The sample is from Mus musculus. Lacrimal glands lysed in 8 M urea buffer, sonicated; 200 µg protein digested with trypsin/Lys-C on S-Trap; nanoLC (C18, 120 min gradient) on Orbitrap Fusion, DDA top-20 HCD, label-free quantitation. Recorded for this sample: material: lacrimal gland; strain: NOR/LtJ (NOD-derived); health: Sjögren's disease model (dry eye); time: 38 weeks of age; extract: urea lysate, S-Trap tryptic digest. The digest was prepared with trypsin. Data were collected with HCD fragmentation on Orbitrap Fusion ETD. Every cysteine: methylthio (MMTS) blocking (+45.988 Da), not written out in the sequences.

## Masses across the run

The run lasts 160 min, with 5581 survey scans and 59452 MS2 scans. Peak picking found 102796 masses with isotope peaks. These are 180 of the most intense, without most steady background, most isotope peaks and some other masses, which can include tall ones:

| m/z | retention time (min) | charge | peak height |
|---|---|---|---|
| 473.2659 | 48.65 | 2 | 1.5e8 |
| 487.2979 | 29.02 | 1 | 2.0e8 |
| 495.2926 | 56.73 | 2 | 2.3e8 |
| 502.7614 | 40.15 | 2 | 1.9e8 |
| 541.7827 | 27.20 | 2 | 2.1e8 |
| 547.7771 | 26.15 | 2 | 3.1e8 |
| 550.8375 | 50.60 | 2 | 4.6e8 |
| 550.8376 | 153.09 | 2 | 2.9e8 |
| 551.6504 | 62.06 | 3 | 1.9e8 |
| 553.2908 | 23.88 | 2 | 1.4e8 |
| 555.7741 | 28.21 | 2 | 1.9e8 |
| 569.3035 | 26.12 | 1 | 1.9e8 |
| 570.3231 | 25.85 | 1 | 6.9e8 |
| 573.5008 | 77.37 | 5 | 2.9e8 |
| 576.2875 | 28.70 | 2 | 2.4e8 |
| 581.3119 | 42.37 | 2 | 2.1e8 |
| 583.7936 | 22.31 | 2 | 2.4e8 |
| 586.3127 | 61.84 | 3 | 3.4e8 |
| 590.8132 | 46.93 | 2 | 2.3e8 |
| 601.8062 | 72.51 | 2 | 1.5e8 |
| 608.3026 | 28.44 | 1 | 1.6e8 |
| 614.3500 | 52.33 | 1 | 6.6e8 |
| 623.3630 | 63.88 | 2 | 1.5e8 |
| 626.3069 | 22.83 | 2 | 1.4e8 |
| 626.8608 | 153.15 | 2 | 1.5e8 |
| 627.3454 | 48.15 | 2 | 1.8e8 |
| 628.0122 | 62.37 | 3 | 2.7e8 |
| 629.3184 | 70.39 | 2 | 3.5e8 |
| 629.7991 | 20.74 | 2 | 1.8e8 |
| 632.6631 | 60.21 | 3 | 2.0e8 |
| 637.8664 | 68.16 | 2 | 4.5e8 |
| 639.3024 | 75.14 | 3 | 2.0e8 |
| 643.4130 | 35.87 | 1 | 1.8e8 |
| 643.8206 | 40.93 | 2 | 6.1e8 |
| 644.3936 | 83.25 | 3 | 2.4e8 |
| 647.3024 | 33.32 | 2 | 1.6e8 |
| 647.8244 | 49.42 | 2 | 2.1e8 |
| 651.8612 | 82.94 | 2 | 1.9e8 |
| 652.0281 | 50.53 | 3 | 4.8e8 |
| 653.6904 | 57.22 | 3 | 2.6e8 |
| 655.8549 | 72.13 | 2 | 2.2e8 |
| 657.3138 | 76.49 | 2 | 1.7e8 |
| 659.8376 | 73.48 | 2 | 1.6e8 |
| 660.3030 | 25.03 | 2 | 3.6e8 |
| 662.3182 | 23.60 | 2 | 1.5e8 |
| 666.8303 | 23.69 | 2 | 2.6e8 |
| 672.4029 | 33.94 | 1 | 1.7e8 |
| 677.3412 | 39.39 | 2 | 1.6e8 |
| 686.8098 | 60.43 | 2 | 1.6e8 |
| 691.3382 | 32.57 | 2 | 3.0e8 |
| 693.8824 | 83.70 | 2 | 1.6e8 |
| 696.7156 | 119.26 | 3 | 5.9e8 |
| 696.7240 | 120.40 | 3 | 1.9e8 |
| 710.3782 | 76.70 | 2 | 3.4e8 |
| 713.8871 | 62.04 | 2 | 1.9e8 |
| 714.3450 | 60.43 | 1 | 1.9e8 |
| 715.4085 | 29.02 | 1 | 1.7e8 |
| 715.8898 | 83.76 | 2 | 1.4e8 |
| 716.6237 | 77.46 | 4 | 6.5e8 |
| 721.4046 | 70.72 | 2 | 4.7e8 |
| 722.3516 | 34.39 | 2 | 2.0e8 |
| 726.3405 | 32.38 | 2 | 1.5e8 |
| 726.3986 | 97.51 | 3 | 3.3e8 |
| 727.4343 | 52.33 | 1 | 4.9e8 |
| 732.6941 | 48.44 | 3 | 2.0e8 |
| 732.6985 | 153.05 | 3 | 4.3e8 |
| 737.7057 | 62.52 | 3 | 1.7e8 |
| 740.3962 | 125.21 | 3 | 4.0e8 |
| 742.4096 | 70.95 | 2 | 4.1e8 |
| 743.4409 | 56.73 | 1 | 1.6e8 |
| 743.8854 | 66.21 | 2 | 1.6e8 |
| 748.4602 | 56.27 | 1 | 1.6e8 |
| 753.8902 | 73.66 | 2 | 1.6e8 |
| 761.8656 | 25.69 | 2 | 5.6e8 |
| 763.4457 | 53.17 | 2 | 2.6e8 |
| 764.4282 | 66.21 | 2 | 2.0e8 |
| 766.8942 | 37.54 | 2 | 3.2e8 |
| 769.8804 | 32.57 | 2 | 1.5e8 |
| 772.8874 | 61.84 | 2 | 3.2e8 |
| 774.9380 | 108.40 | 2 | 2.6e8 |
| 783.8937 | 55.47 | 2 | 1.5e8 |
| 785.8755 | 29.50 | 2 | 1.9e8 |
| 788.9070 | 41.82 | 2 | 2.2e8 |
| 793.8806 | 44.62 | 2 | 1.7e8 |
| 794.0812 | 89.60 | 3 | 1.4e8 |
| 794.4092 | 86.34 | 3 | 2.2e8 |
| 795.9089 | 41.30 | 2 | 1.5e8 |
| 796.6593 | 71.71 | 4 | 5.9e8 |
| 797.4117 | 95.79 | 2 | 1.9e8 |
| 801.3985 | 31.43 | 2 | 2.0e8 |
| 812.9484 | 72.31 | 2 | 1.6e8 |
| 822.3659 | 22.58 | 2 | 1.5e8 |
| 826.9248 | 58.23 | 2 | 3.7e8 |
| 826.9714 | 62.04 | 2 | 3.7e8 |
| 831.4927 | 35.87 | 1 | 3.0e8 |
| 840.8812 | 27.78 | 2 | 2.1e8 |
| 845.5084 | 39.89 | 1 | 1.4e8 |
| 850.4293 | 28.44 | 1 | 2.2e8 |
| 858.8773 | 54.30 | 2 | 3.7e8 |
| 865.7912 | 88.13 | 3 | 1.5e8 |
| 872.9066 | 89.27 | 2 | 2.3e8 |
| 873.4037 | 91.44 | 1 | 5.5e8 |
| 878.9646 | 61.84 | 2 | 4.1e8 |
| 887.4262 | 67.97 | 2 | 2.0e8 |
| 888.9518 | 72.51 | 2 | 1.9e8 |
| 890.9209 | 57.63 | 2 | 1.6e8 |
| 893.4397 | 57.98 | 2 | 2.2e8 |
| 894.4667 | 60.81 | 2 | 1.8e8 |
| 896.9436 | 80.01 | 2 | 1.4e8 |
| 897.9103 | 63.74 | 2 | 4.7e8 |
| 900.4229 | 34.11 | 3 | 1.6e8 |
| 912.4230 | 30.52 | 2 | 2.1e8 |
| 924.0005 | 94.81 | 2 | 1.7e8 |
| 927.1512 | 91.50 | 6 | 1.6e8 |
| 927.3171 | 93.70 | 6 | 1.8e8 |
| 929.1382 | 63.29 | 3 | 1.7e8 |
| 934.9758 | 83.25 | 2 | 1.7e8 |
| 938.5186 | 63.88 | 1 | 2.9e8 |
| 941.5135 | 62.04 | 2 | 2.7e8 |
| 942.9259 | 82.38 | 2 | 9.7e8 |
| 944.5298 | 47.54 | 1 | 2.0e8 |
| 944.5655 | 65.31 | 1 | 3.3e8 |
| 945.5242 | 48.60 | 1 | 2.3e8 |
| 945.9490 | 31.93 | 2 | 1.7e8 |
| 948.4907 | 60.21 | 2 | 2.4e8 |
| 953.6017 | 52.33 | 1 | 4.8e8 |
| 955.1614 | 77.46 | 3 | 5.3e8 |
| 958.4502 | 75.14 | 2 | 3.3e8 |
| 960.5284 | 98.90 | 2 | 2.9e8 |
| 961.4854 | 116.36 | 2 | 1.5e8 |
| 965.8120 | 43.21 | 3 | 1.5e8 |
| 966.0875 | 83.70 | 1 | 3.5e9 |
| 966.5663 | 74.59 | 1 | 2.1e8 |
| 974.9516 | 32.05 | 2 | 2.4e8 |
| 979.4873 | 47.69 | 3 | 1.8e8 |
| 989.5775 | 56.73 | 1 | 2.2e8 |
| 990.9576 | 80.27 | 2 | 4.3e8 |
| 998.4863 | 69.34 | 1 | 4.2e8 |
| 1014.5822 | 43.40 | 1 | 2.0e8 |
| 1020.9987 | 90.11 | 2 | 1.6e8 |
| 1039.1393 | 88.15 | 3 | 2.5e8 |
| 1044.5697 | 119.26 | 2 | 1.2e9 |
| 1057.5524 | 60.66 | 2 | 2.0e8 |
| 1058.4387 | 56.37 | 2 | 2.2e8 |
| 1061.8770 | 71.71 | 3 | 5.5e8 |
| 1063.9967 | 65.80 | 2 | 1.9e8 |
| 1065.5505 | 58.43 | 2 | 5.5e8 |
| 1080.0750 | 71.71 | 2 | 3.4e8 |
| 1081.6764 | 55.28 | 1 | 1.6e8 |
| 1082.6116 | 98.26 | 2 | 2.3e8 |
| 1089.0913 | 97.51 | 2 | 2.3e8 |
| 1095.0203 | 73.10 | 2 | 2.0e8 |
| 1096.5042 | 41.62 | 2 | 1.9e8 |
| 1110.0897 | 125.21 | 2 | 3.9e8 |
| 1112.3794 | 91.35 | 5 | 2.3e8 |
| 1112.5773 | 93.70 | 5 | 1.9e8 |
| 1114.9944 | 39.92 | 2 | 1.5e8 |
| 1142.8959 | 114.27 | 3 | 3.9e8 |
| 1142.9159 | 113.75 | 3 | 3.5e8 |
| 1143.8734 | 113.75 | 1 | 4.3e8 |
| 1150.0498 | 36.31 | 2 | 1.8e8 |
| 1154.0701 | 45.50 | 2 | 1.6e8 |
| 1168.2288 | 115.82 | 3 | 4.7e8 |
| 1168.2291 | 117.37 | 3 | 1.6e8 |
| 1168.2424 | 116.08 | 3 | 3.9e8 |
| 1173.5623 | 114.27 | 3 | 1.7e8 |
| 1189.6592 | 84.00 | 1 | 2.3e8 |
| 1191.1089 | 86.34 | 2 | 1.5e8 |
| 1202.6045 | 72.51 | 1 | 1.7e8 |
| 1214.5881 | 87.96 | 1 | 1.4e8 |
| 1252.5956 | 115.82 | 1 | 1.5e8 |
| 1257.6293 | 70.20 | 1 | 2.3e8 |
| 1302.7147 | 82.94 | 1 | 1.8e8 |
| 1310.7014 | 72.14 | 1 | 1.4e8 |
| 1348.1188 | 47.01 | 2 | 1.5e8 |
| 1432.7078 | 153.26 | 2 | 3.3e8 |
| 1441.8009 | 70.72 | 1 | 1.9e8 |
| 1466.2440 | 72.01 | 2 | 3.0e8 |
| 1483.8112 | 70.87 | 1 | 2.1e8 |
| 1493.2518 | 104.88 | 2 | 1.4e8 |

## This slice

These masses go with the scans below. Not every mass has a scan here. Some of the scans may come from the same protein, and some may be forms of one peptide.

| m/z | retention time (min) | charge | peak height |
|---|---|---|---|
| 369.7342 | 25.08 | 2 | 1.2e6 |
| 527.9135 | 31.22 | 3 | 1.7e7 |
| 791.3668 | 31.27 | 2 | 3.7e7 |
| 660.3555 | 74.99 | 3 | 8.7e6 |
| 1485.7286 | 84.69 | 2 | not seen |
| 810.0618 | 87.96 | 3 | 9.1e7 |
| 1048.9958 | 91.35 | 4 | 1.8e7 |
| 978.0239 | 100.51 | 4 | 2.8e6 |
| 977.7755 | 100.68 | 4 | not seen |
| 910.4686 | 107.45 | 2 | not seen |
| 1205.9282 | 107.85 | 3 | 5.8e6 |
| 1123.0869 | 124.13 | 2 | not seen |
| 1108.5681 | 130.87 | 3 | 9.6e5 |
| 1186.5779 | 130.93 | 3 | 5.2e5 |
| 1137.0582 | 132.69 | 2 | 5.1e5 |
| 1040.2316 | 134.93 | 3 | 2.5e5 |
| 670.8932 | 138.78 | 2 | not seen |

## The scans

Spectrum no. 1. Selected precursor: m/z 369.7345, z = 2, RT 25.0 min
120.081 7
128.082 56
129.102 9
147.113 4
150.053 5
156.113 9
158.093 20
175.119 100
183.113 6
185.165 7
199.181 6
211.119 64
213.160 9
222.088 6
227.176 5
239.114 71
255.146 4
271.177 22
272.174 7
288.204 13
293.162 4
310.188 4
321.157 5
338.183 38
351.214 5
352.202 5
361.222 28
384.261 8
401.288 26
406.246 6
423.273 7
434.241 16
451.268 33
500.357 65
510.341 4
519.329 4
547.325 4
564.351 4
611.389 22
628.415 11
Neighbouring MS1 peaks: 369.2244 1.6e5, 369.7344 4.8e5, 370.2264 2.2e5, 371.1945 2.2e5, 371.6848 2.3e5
Peak annotations: y1-NH3 at 158.09, y1 at 175.12, y2-NH3 at 255.15, y2 at 272.17, precursor-NH3^2 at 361.22, b6-NH3 at 547.33, b6 at 564.35
Call: AGPLKPR
Estimated probability: 75%
Source protein: Ppnx protein (Ppnx, Q8K3S0), if the peptide is right

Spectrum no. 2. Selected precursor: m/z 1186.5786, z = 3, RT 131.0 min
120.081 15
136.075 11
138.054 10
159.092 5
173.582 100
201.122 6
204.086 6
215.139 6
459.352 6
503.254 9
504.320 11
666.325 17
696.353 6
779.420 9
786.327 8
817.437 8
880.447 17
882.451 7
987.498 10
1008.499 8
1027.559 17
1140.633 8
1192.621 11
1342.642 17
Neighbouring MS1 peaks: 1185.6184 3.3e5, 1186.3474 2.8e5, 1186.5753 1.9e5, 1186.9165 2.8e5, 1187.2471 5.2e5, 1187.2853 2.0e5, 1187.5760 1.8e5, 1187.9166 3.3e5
Peak annotations: imm(Y) at 136.08, imm(W) at 159.09, y5 at 503.25, y6 at 666.33, y7 at 779.42, b7-H2O at 786.33, y8 at 880.45, y9 at 1008.50, y11 at 1192.62, b12-NH3 at 1342.64
Call: GMVWNTDLVETLELQNLM[+15.9949]LCALQTIYGAEAR
Estimated probability: 50%
Next best: GM[+15.9949]VWNTDLVETLELQNLMLCALQTIYGAEAR (5%)
Localization is not certain.
Source protein: Succinate dehydrogenase [ubiquinone] flavoprotein subunit, mitochondrial (Sdha, Q8K2B3), if the peptide is right

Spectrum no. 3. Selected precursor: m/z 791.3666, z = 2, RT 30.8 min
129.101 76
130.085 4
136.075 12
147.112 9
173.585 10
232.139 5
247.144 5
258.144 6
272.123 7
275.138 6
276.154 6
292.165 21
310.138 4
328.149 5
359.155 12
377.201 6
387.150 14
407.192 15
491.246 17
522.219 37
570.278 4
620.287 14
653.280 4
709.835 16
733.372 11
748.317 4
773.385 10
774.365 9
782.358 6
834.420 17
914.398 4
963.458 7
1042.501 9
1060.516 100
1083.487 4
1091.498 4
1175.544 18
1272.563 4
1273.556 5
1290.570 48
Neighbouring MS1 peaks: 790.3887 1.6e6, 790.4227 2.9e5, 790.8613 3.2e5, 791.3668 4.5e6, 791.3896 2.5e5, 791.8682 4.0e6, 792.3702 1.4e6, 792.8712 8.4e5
Peak annotations: y1-H2O at 129.10, y1-NH3 at 130.09, imm(Y) at 136.08, y1 at 147.11, y2-H2O at 258.14, b2-NH3 at 275.14, y2 at 276.15, b2 at 292.17, internal PET-H2O at 310.14, internal PET at 328.15, internal KDD at 359.16, y3 at 377.20, b3 at 407.19, y4 at 491.25, b4 at 522.22, internal PETLE at 570.28, y5 at 620.29, y12^2 at 709.84, y6 at 733.37, b6 at 748.32, precursor-H2O^2 at 782.36, y7 at 834.42, y8 at 963.46, y9-H2O at 1042.50, y9 at 1060.52, b9 at 1091.50, y10 at 1175.54, y11-H2O at 1272.56, y11-H2O isotope at 1273.56, y11 at 1290.57
Call: YKDDPETLENTEK
Estimated probability: 99%
Source protein: ABPA2 (Scgb1b2, O35176)

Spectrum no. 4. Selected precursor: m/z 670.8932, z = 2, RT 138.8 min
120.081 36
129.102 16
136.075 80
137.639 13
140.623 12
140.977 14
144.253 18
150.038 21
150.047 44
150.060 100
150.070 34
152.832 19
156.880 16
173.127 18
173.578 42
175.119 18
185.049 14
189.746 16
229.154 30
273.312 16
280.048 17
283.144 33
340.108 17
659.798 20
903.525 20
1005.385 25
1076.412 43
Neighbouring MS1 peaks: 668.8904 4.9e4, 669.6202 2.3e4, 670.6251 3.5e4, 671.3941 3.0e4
Peak annotations: none made
Call: not identified

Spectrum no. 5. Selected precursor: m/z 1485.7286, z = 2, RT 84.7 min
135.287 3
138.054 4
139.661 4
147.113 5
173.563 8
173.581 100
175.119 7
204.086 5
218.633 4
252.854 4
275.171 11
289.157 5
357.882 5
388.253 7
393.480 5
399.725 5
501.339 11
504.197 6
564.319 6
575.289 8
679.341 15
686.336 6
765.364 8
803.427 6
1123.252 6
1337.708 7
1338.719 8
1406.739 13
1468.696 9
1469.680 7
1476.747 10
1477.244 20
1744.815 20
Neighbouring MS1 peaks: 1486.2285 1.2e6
Peak annotations: y1 at 147.11, y3 at 275.17, y4 at 388.25, y5 at 501.34, b6-H2O at 575.29, y7 at 765.36, b8 at 803.43, b13 at 1337.71, b13 isotope at 1338.72, y15 at 1469.68
Call: IGTYTGPLQHGIVYSGGSSDTICDLLGAK selected as M+1
Estimated probability: 90%
Source protein: Cytosolic purine 5'-nucleotidase (Nt5c2, Q3V1L4)

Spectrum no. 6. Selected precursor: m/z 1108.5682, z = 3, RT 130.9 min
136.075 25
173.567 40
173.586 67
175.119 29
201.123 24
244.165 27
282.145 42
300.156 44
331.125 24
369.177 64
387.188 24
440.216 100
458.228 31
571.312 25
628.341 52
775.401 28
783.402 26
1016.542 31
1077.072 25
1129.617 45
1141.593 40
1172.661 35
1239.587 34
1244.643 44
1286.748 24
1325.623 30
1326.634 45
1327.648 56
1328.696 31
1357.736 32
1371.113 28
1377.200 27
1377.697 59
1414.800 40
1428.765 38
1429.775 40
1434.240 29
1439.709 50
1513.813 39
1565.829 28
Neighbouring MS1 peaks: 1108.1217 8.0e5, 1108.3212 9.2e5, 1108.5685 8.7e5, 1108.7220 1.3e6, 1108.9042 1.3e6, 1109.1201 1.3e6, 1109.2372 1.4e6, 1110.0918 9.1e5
Peak annotations: y1 at 175.12, b3-H2O at 282.15, b3 at 300.16, b4-H2O at 369.18, b4 at 387.19, b5-H2O at 440.22, b5 at 458.23, b6 at 571.31, y6 at 775.40, b8-H2O at 783.40, y8 at 1016.54, y9 at 1129.62, y10 at 1244.64, y11 at 1357.74, y24^2 at 1377.20, y24^2 isotope at 1377.70, y12 at 1428.77, y12 isotope at 1429.78, y13 at 1565.83
Call: [+42.0106]-ASVSALTEELESVASELHAIDIQIQELTER
Estimated probability: 90%
Source protein: ATP-dependent DNA helicase Q1 (Recql, Q9Z129)

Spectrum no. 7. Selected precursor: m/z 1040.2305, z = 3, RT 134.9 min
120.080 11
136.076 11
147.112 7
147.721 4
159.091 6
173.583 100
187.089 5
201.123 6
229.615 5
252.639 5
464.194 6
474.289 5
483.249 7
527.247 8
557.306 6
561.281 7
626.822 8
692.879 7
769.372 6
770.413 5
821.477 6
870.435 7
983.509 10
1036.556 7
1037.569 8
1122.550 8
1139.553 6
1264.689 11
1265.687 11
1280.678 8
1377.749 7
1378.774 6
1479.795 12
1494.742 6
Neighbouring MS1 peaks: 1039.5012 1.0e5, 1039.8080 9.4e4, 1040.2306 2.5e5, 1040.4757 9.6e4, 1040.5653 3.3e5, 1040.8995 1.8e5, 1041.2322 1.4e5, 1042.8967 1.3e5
Peak annotations: imm(Y) at 136.08, y1 at 147.11, y4 at 474.29, b5 at 527.25, b7 at 769.37, y7 at 821.48, b8 at 870.44, b9 at 983.51, y9 at 1036.56, b11-H2O at 1139.55, y11 at 1264.69, y11 isotope at 1265.69, y12 at 1377.75
Call: SPENVIETISSLLASVTLDLSQYALDIVK
Estimated probability: 90%
Source protein: Stalled ribosome sensor GCN1 (Gcn1, E9PVA8)

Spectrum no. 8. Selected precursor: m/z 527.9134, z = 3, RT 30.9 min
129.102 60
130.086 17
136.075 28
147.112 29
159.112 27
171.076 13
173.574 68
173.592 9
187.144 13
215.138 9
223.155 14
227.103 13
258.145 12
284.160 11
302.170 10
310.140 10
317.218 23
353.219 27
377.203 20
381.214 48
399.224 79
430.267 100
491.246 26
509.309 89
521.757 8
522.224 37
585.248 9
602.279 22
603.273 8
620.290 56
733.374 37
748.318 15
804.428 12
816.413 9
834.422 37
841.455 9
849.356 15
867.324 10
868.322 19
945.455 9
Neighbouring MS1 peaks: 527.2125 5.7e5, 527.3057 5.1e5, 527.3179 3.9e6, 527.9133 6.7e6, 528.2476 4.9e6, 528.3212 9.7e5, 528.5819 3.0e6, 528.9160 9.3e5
The same neutral mass as scan 3, in a different charge state and at about the same time. The peaks in common include that scan's b4, b6, y1, y3, y4, y5, y6 and y7.
Peak annotations: y1-H2O at 129.10, y1-NH3 at 130.09, imm(Y) at 136.08, y1 at 147.11, y2-H2O at 258.15, b5^2 at 310.14, y3 at 377.20, y4 at 491.25, y9-H2O^2 at 521.76, b4 at 522.22, y5-H2O at 602.28, b10^2 at 603.27, y5 at 620.29, y6 at 733.37, b6 at 748.32, y7-H2O at 816.41, y7 at 834.42, b7 at 849.36, y8-H2O at 945.46
Call: YKDDPETLENTEK
Estimated probability: 99%
Source protein: ABPA2 (Scgb1b2, O35176)

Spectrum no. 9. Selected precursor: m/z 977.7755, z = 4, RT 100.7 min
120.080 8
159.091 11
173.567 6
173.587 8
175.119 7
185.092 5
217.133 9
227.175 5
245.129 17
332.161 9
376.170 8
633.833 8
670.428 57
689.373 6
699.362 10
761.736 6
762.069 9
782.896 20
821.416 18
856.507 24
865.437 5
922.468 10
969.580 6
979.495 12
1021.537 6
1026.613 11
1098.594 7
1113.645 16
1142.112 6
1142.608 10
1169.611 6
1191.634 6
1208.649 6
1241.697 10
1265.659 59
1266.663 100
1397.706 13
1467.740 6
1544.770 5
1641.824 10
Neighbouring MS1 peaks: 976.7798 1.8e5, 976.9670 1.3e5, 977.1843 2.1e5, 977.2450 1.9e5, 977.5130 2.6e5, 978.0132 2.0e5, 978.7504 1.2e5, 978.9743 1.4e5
Peak annotations: imm(W) at 159.09, y1 at 175.12, y6 at 670.43, y7 at 856.51, y9 at 1026.61, y10 at 1113.65, y11 at 1241.70
Call: GDIPSTEQLAQEMLIISHHPSLVAVQSGLWPALLTR
Estimated probability: 60%
Source protein: Stalled ribosome sensor GCN1 (Gcn1, E9PVA8), if the peptide is right
Probably mixed in: LLSPFMPFVTEELFQR (2+, m/z 977.51): b2 at 227.18, b6 at 689.37, y6 at 821.42, y7 at 922.47, y8 at 1021.54, y10 at 1265.66

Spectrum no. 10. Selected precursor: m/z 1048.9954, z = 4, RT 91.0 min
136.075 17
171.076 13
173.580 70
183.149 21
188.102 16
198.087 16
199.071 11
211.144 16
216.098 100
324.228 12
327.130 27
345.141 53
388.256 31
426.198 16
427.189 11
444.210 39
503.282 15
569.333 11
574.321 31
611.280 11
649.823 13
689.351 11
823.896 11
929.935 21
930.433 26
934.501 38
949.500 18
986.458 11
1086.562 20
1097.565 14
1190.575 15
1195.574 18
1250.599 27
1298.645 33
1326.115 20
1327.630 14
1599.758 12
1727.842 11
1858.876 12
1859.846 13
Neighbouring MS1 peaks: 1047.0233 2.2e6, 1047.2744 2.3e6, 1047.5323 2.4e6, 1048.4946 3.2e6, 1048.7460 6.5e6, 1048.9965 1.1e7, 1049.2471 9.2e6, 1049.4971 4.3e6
Peak annotations: none made
Call: no peptide assigned

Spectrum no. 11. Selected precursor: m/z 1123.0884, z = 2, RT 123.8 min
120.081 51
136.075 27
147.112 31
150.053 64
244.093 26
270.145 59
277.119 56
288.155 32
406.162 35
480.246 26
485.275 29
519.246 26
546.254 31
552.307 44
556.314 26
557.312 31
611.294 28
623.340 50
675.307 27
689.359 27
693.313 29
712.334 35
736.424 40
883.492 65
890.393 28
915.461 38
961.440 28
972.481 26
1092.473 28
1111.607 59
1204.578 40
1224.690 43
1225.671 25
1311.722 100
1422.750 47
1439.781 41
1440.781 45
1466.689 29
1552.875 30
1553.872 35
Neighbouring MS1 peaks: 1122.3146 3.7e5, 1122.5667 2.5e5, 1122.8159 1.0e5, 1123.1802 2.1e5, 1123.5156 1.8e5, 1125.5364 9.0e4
Peak annotations: imm(F) at 120.08, imm(Y) at 136.08, y1 at 147.11, b3-H2O at 270.15, internal FE at 277.12, b3 at 288.16, internal FEE at 406.16, internal LFEE at 519.25, b5-H2O at 546.25, y4 at 552.31, y9^2 at 556.31, y5 at 623.34, b6-H2O at 675.31, b6 at 693.31, y6 at 736.42, y7 at 883.49, y9 at 1111.61, y10 at 1224.69, y11 at 1311.72, y12-NH3 at 1422.75, y12 at 1439.78, y12 isotope at 1440.78, y13 at 1552.88, y13 isotope at 1553.87
Call: SSLFEELQSLDIFLAELYK
Estimated probability: 99%
Source protein: Cytosolic purine 5'-nucleotidase (Nt5c2, Q3V1L4)
Probably mixed in: NPTDAYLDAMMNEAPGPINFTMFLTMFGEK (3+, m/z 1122.85): y4 at 480.25, y6 at 712.33, b8 at 890.39, b10 at 1092.47, y10 at 1204.58

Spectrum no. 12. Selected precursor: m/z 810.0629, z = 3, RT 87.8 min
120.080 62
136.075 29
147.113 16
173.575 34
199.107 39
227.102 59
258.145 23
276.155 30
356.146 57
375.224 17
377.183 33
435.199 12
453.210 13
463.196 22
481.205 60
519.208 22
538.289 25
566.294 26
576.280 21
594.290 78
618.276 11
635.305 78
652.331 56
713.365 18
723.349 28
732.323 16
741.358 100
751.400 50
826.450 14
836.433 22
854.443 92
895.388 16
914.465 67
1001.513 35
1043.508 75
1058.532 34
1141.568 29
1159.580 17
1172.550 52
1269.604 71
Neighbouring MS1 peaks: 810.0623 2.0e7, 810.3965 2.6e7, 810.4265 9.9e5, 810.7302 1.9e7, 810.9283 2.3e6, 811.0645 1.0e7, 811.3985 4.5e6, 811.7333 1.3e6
Peak annotations: imm(F) at 120.08, imm(Y) at 136.08, y1 at 147.11, internal TP at 199.11, internal PE at 227.10, y2-H2O at 258.15, y2 at 276.16, internal PEE at 356.15, y3 at 375.22, internal YVN at 377.18, a4 at 453.21, b4-H2O at 463.20, b4 at 481.21, internal PEEY at 519.21, y4 at 538.29, a5 at 566.29, b5-H2O at 576.28, b5 at 594.29, internal PEEYV at 618.28, y10^2 at 635.31, y5 at 652.33, a6 at 713.37, b6-H2O at 723.35, internal PEEYVN at 732.32, b6 at 741.36, y6 at 751.40, a7 at 826.45, b7-H2O at 836.43, b7 at 854.44, y7 at 914.47, b8 at 1001.51, y8 at 1043.51, b9 at 1058.53, b10-H2O at 1141.57, b10 at 1159.58, y9 at 1172.55, y10 at 1269.60
Call: EDVHLFLFGTPEEYVNYVEK
Estimated probability: 99%
Source protein: ABPA2 (Scgb1b2, O35176)

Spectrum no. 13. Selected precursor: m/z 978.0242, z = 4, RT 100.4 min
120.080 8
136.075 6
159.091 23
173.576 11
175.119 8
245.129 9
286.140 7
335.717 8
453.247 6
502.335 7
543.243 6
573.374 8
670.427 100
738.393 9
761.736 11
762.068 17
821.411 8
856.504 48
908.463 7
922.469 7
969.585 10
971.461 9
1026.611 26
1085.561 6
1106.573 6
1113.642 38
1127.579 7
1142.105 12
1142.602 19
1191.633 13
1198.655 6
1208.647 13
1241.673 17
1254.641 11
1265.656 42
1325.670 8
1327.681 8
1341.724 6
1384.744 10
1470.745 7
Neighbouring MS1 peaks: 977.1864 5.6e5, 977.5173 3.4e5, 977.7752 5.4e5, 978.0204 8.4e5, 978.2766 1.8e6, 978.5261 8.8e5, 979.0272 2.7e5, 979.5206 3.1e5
Peak annotations: imm(W) at 159.09, y1 at 175.12, b3 at 286.14, y6^2 at 335.72, y4 at 502.34, internal PSTEQ at 543.24, y5 at 573.37, y6 at 670.43, y7 at 856.50, y8 at 969.59, y9 at 1026.61, y10 at 1113.64
Call: GDIPSTEQLAQEMLIISHHPSLVAVQSGLWPALLTR selected as M+1
Estimated probability: 90%
Source protein: Stalled ribosome sensor GCN1 (Gcn1, E9PVA8)

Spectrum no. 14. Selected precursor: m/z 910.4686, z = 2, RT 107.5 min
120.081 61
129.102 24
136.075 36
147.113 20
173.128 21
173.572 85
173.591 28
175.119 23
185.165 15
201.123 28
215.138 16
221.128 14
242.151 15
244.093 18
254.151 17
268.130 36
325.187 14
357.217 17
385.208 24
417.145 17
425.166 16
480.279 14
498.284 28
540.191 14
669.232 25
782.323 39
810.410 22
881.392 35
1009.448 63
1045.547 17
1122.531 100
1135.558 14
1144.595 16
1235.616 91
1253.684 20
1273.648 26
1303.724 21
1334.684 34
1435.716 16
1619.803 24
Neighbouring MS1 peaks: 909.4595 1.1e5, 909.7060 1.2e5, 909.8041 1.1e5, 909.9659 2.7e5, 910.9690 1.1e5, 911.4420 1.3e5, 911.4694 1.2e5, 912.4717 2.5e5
Peak annotations: a2 at 173.13, y1 at 175.12, b2 at 201.12, internal LQ at 242.15, b4 at 385.21, y3 at 425.17, y4 at 540.19, y5 at 669.23, y6 at 782.32, y14^2 at 810.41, y7 at 881.39, y8 at 1009.45, y9 at 1122.53, y10 at 1235.62, y11 at 1334.68, y12 at 1435.72, y14 at 1619.80
Call: VTPSTVLLQVLEDTCR
Estimated probability: 99%
Source protein: Tether containing UBX domain for GLUT4 (Aspscr1, Q8VBT9)

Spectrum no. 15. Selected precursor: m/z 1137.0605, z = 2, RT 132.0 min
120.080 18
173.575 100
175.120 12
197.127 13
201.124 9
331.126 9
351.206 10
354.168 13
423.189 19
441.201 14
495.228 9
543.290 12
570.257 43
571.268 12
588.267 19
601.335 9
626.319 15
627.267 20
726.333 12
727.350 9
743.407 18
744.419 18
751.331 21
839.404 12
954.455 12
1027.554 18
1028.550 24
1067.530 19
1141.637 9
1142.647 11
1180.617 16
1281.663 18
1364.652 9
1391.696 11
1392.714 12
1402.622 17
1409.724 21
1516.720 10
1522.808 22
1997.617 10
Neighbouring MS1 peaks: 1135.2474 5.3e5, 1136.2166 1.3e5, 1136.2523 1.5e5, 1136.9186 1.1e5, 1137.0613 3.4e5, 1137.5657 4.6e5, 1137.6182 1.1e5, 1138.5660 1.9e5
Peak annotations: imm(F) at 120.08, a2 at 197.13, b3 at 354.17, b4-H2O at 423.19, b4 at 441.20, b5-H2O at 570.26, b5 at 588.27, y5 at 627.27, y6 at 726.33, b6 at 751.33, y8 at 954.46, y9 at 1067.53, y10 at 1180.62, y11 at 1281.66, y12 at 1409.72, y13 at 1522.81
Call: [-17.0265]-QLESFYIQTLLDIVSDYDK
Estimated probability: 99%
Source protein: Beta-hexosaminidase subunit alpha (Hexa, P29416)

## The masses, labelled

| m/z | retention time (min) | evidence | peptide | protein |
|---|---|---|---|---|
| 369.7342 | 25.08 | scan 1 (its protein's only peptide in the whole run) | AGPLKPR (uncertain) | Ppnx, if the peptide is right (rests on one peptide) |
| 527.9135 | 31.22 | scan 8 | YKDDPETLENTEK | Scgb1b2 |
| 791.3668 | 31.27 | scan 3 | YKDDPETLENTEK | Scgb1b2 |
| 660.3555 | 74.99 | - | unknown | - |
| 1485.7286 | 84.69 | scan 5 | IGTYTGPLQHGIVYSGGSSDTICDLLGAK selected as M+1 | Nt5c2 |
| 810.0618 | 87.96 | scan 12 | EDVHLFLFGTPEEYVNYVEK | Scgb1b2 |
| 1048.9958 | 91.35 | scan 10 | unknown | - |
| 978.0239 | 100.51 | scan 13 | GDIPSTEQLAQEMLIISHHPSLVAVQSGLWPALLTR selected as M+1 | Gcn1 |
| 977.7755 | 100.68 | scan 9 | GDIPSTEQLAQEMLIISHHPSLVAVQSGLWPALLTR (uncertain) | Gcn1, if the peptide is right |
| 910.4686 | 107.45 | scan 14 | VTPSTVLLQVLEDTCR | Aspscr1 |
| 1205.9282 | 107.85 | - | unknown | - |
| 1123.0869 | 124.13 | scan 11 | SSLFEELQSLDIFLAELYK | Nt5c2 |
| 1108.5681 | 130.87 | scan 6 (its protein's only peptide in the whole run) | [+42.0106]-ASVSALTEELESVASELHAIDIQIQELTER | Recql (rests on one peptide) |
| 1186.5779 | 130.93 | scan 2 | GMVWNTDLVETLELQNLM[+15.9949]LCALQTIYGAEAR (uncertain) | Sdha, if the peptide is right |
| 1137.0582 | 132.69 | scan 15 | [-17.0265]-QLESFYIQTLLDIVSDYDK | Hexa |
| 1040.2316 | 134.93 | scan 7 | SPENVIETISSLLASVTLDLSQYALDIVK | Gcn1 |
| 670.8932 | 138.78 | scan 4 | unknown | - |

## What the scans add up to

- Scans 3, 8 and 12: 2 peptides of ABPA2 (Scgb1b2, O35176). These scans cover residues 31-63 of its 93 residues.
- Scans 5 and 11: 2 peptides of Cytosolic purine 5'-nucleotidase (Nt5c2, Q3V1L4). These scans cover residues 314-342 and 386-404 of its 560 residues.
- Scans 7 and 13: 2 peptides of Stalled ribosome sensor GCN1 (Gcn1, E9PVA8). These scans cover residues 273-301 and 658-693 of its 2671 residues. Scan 9 may belong here too.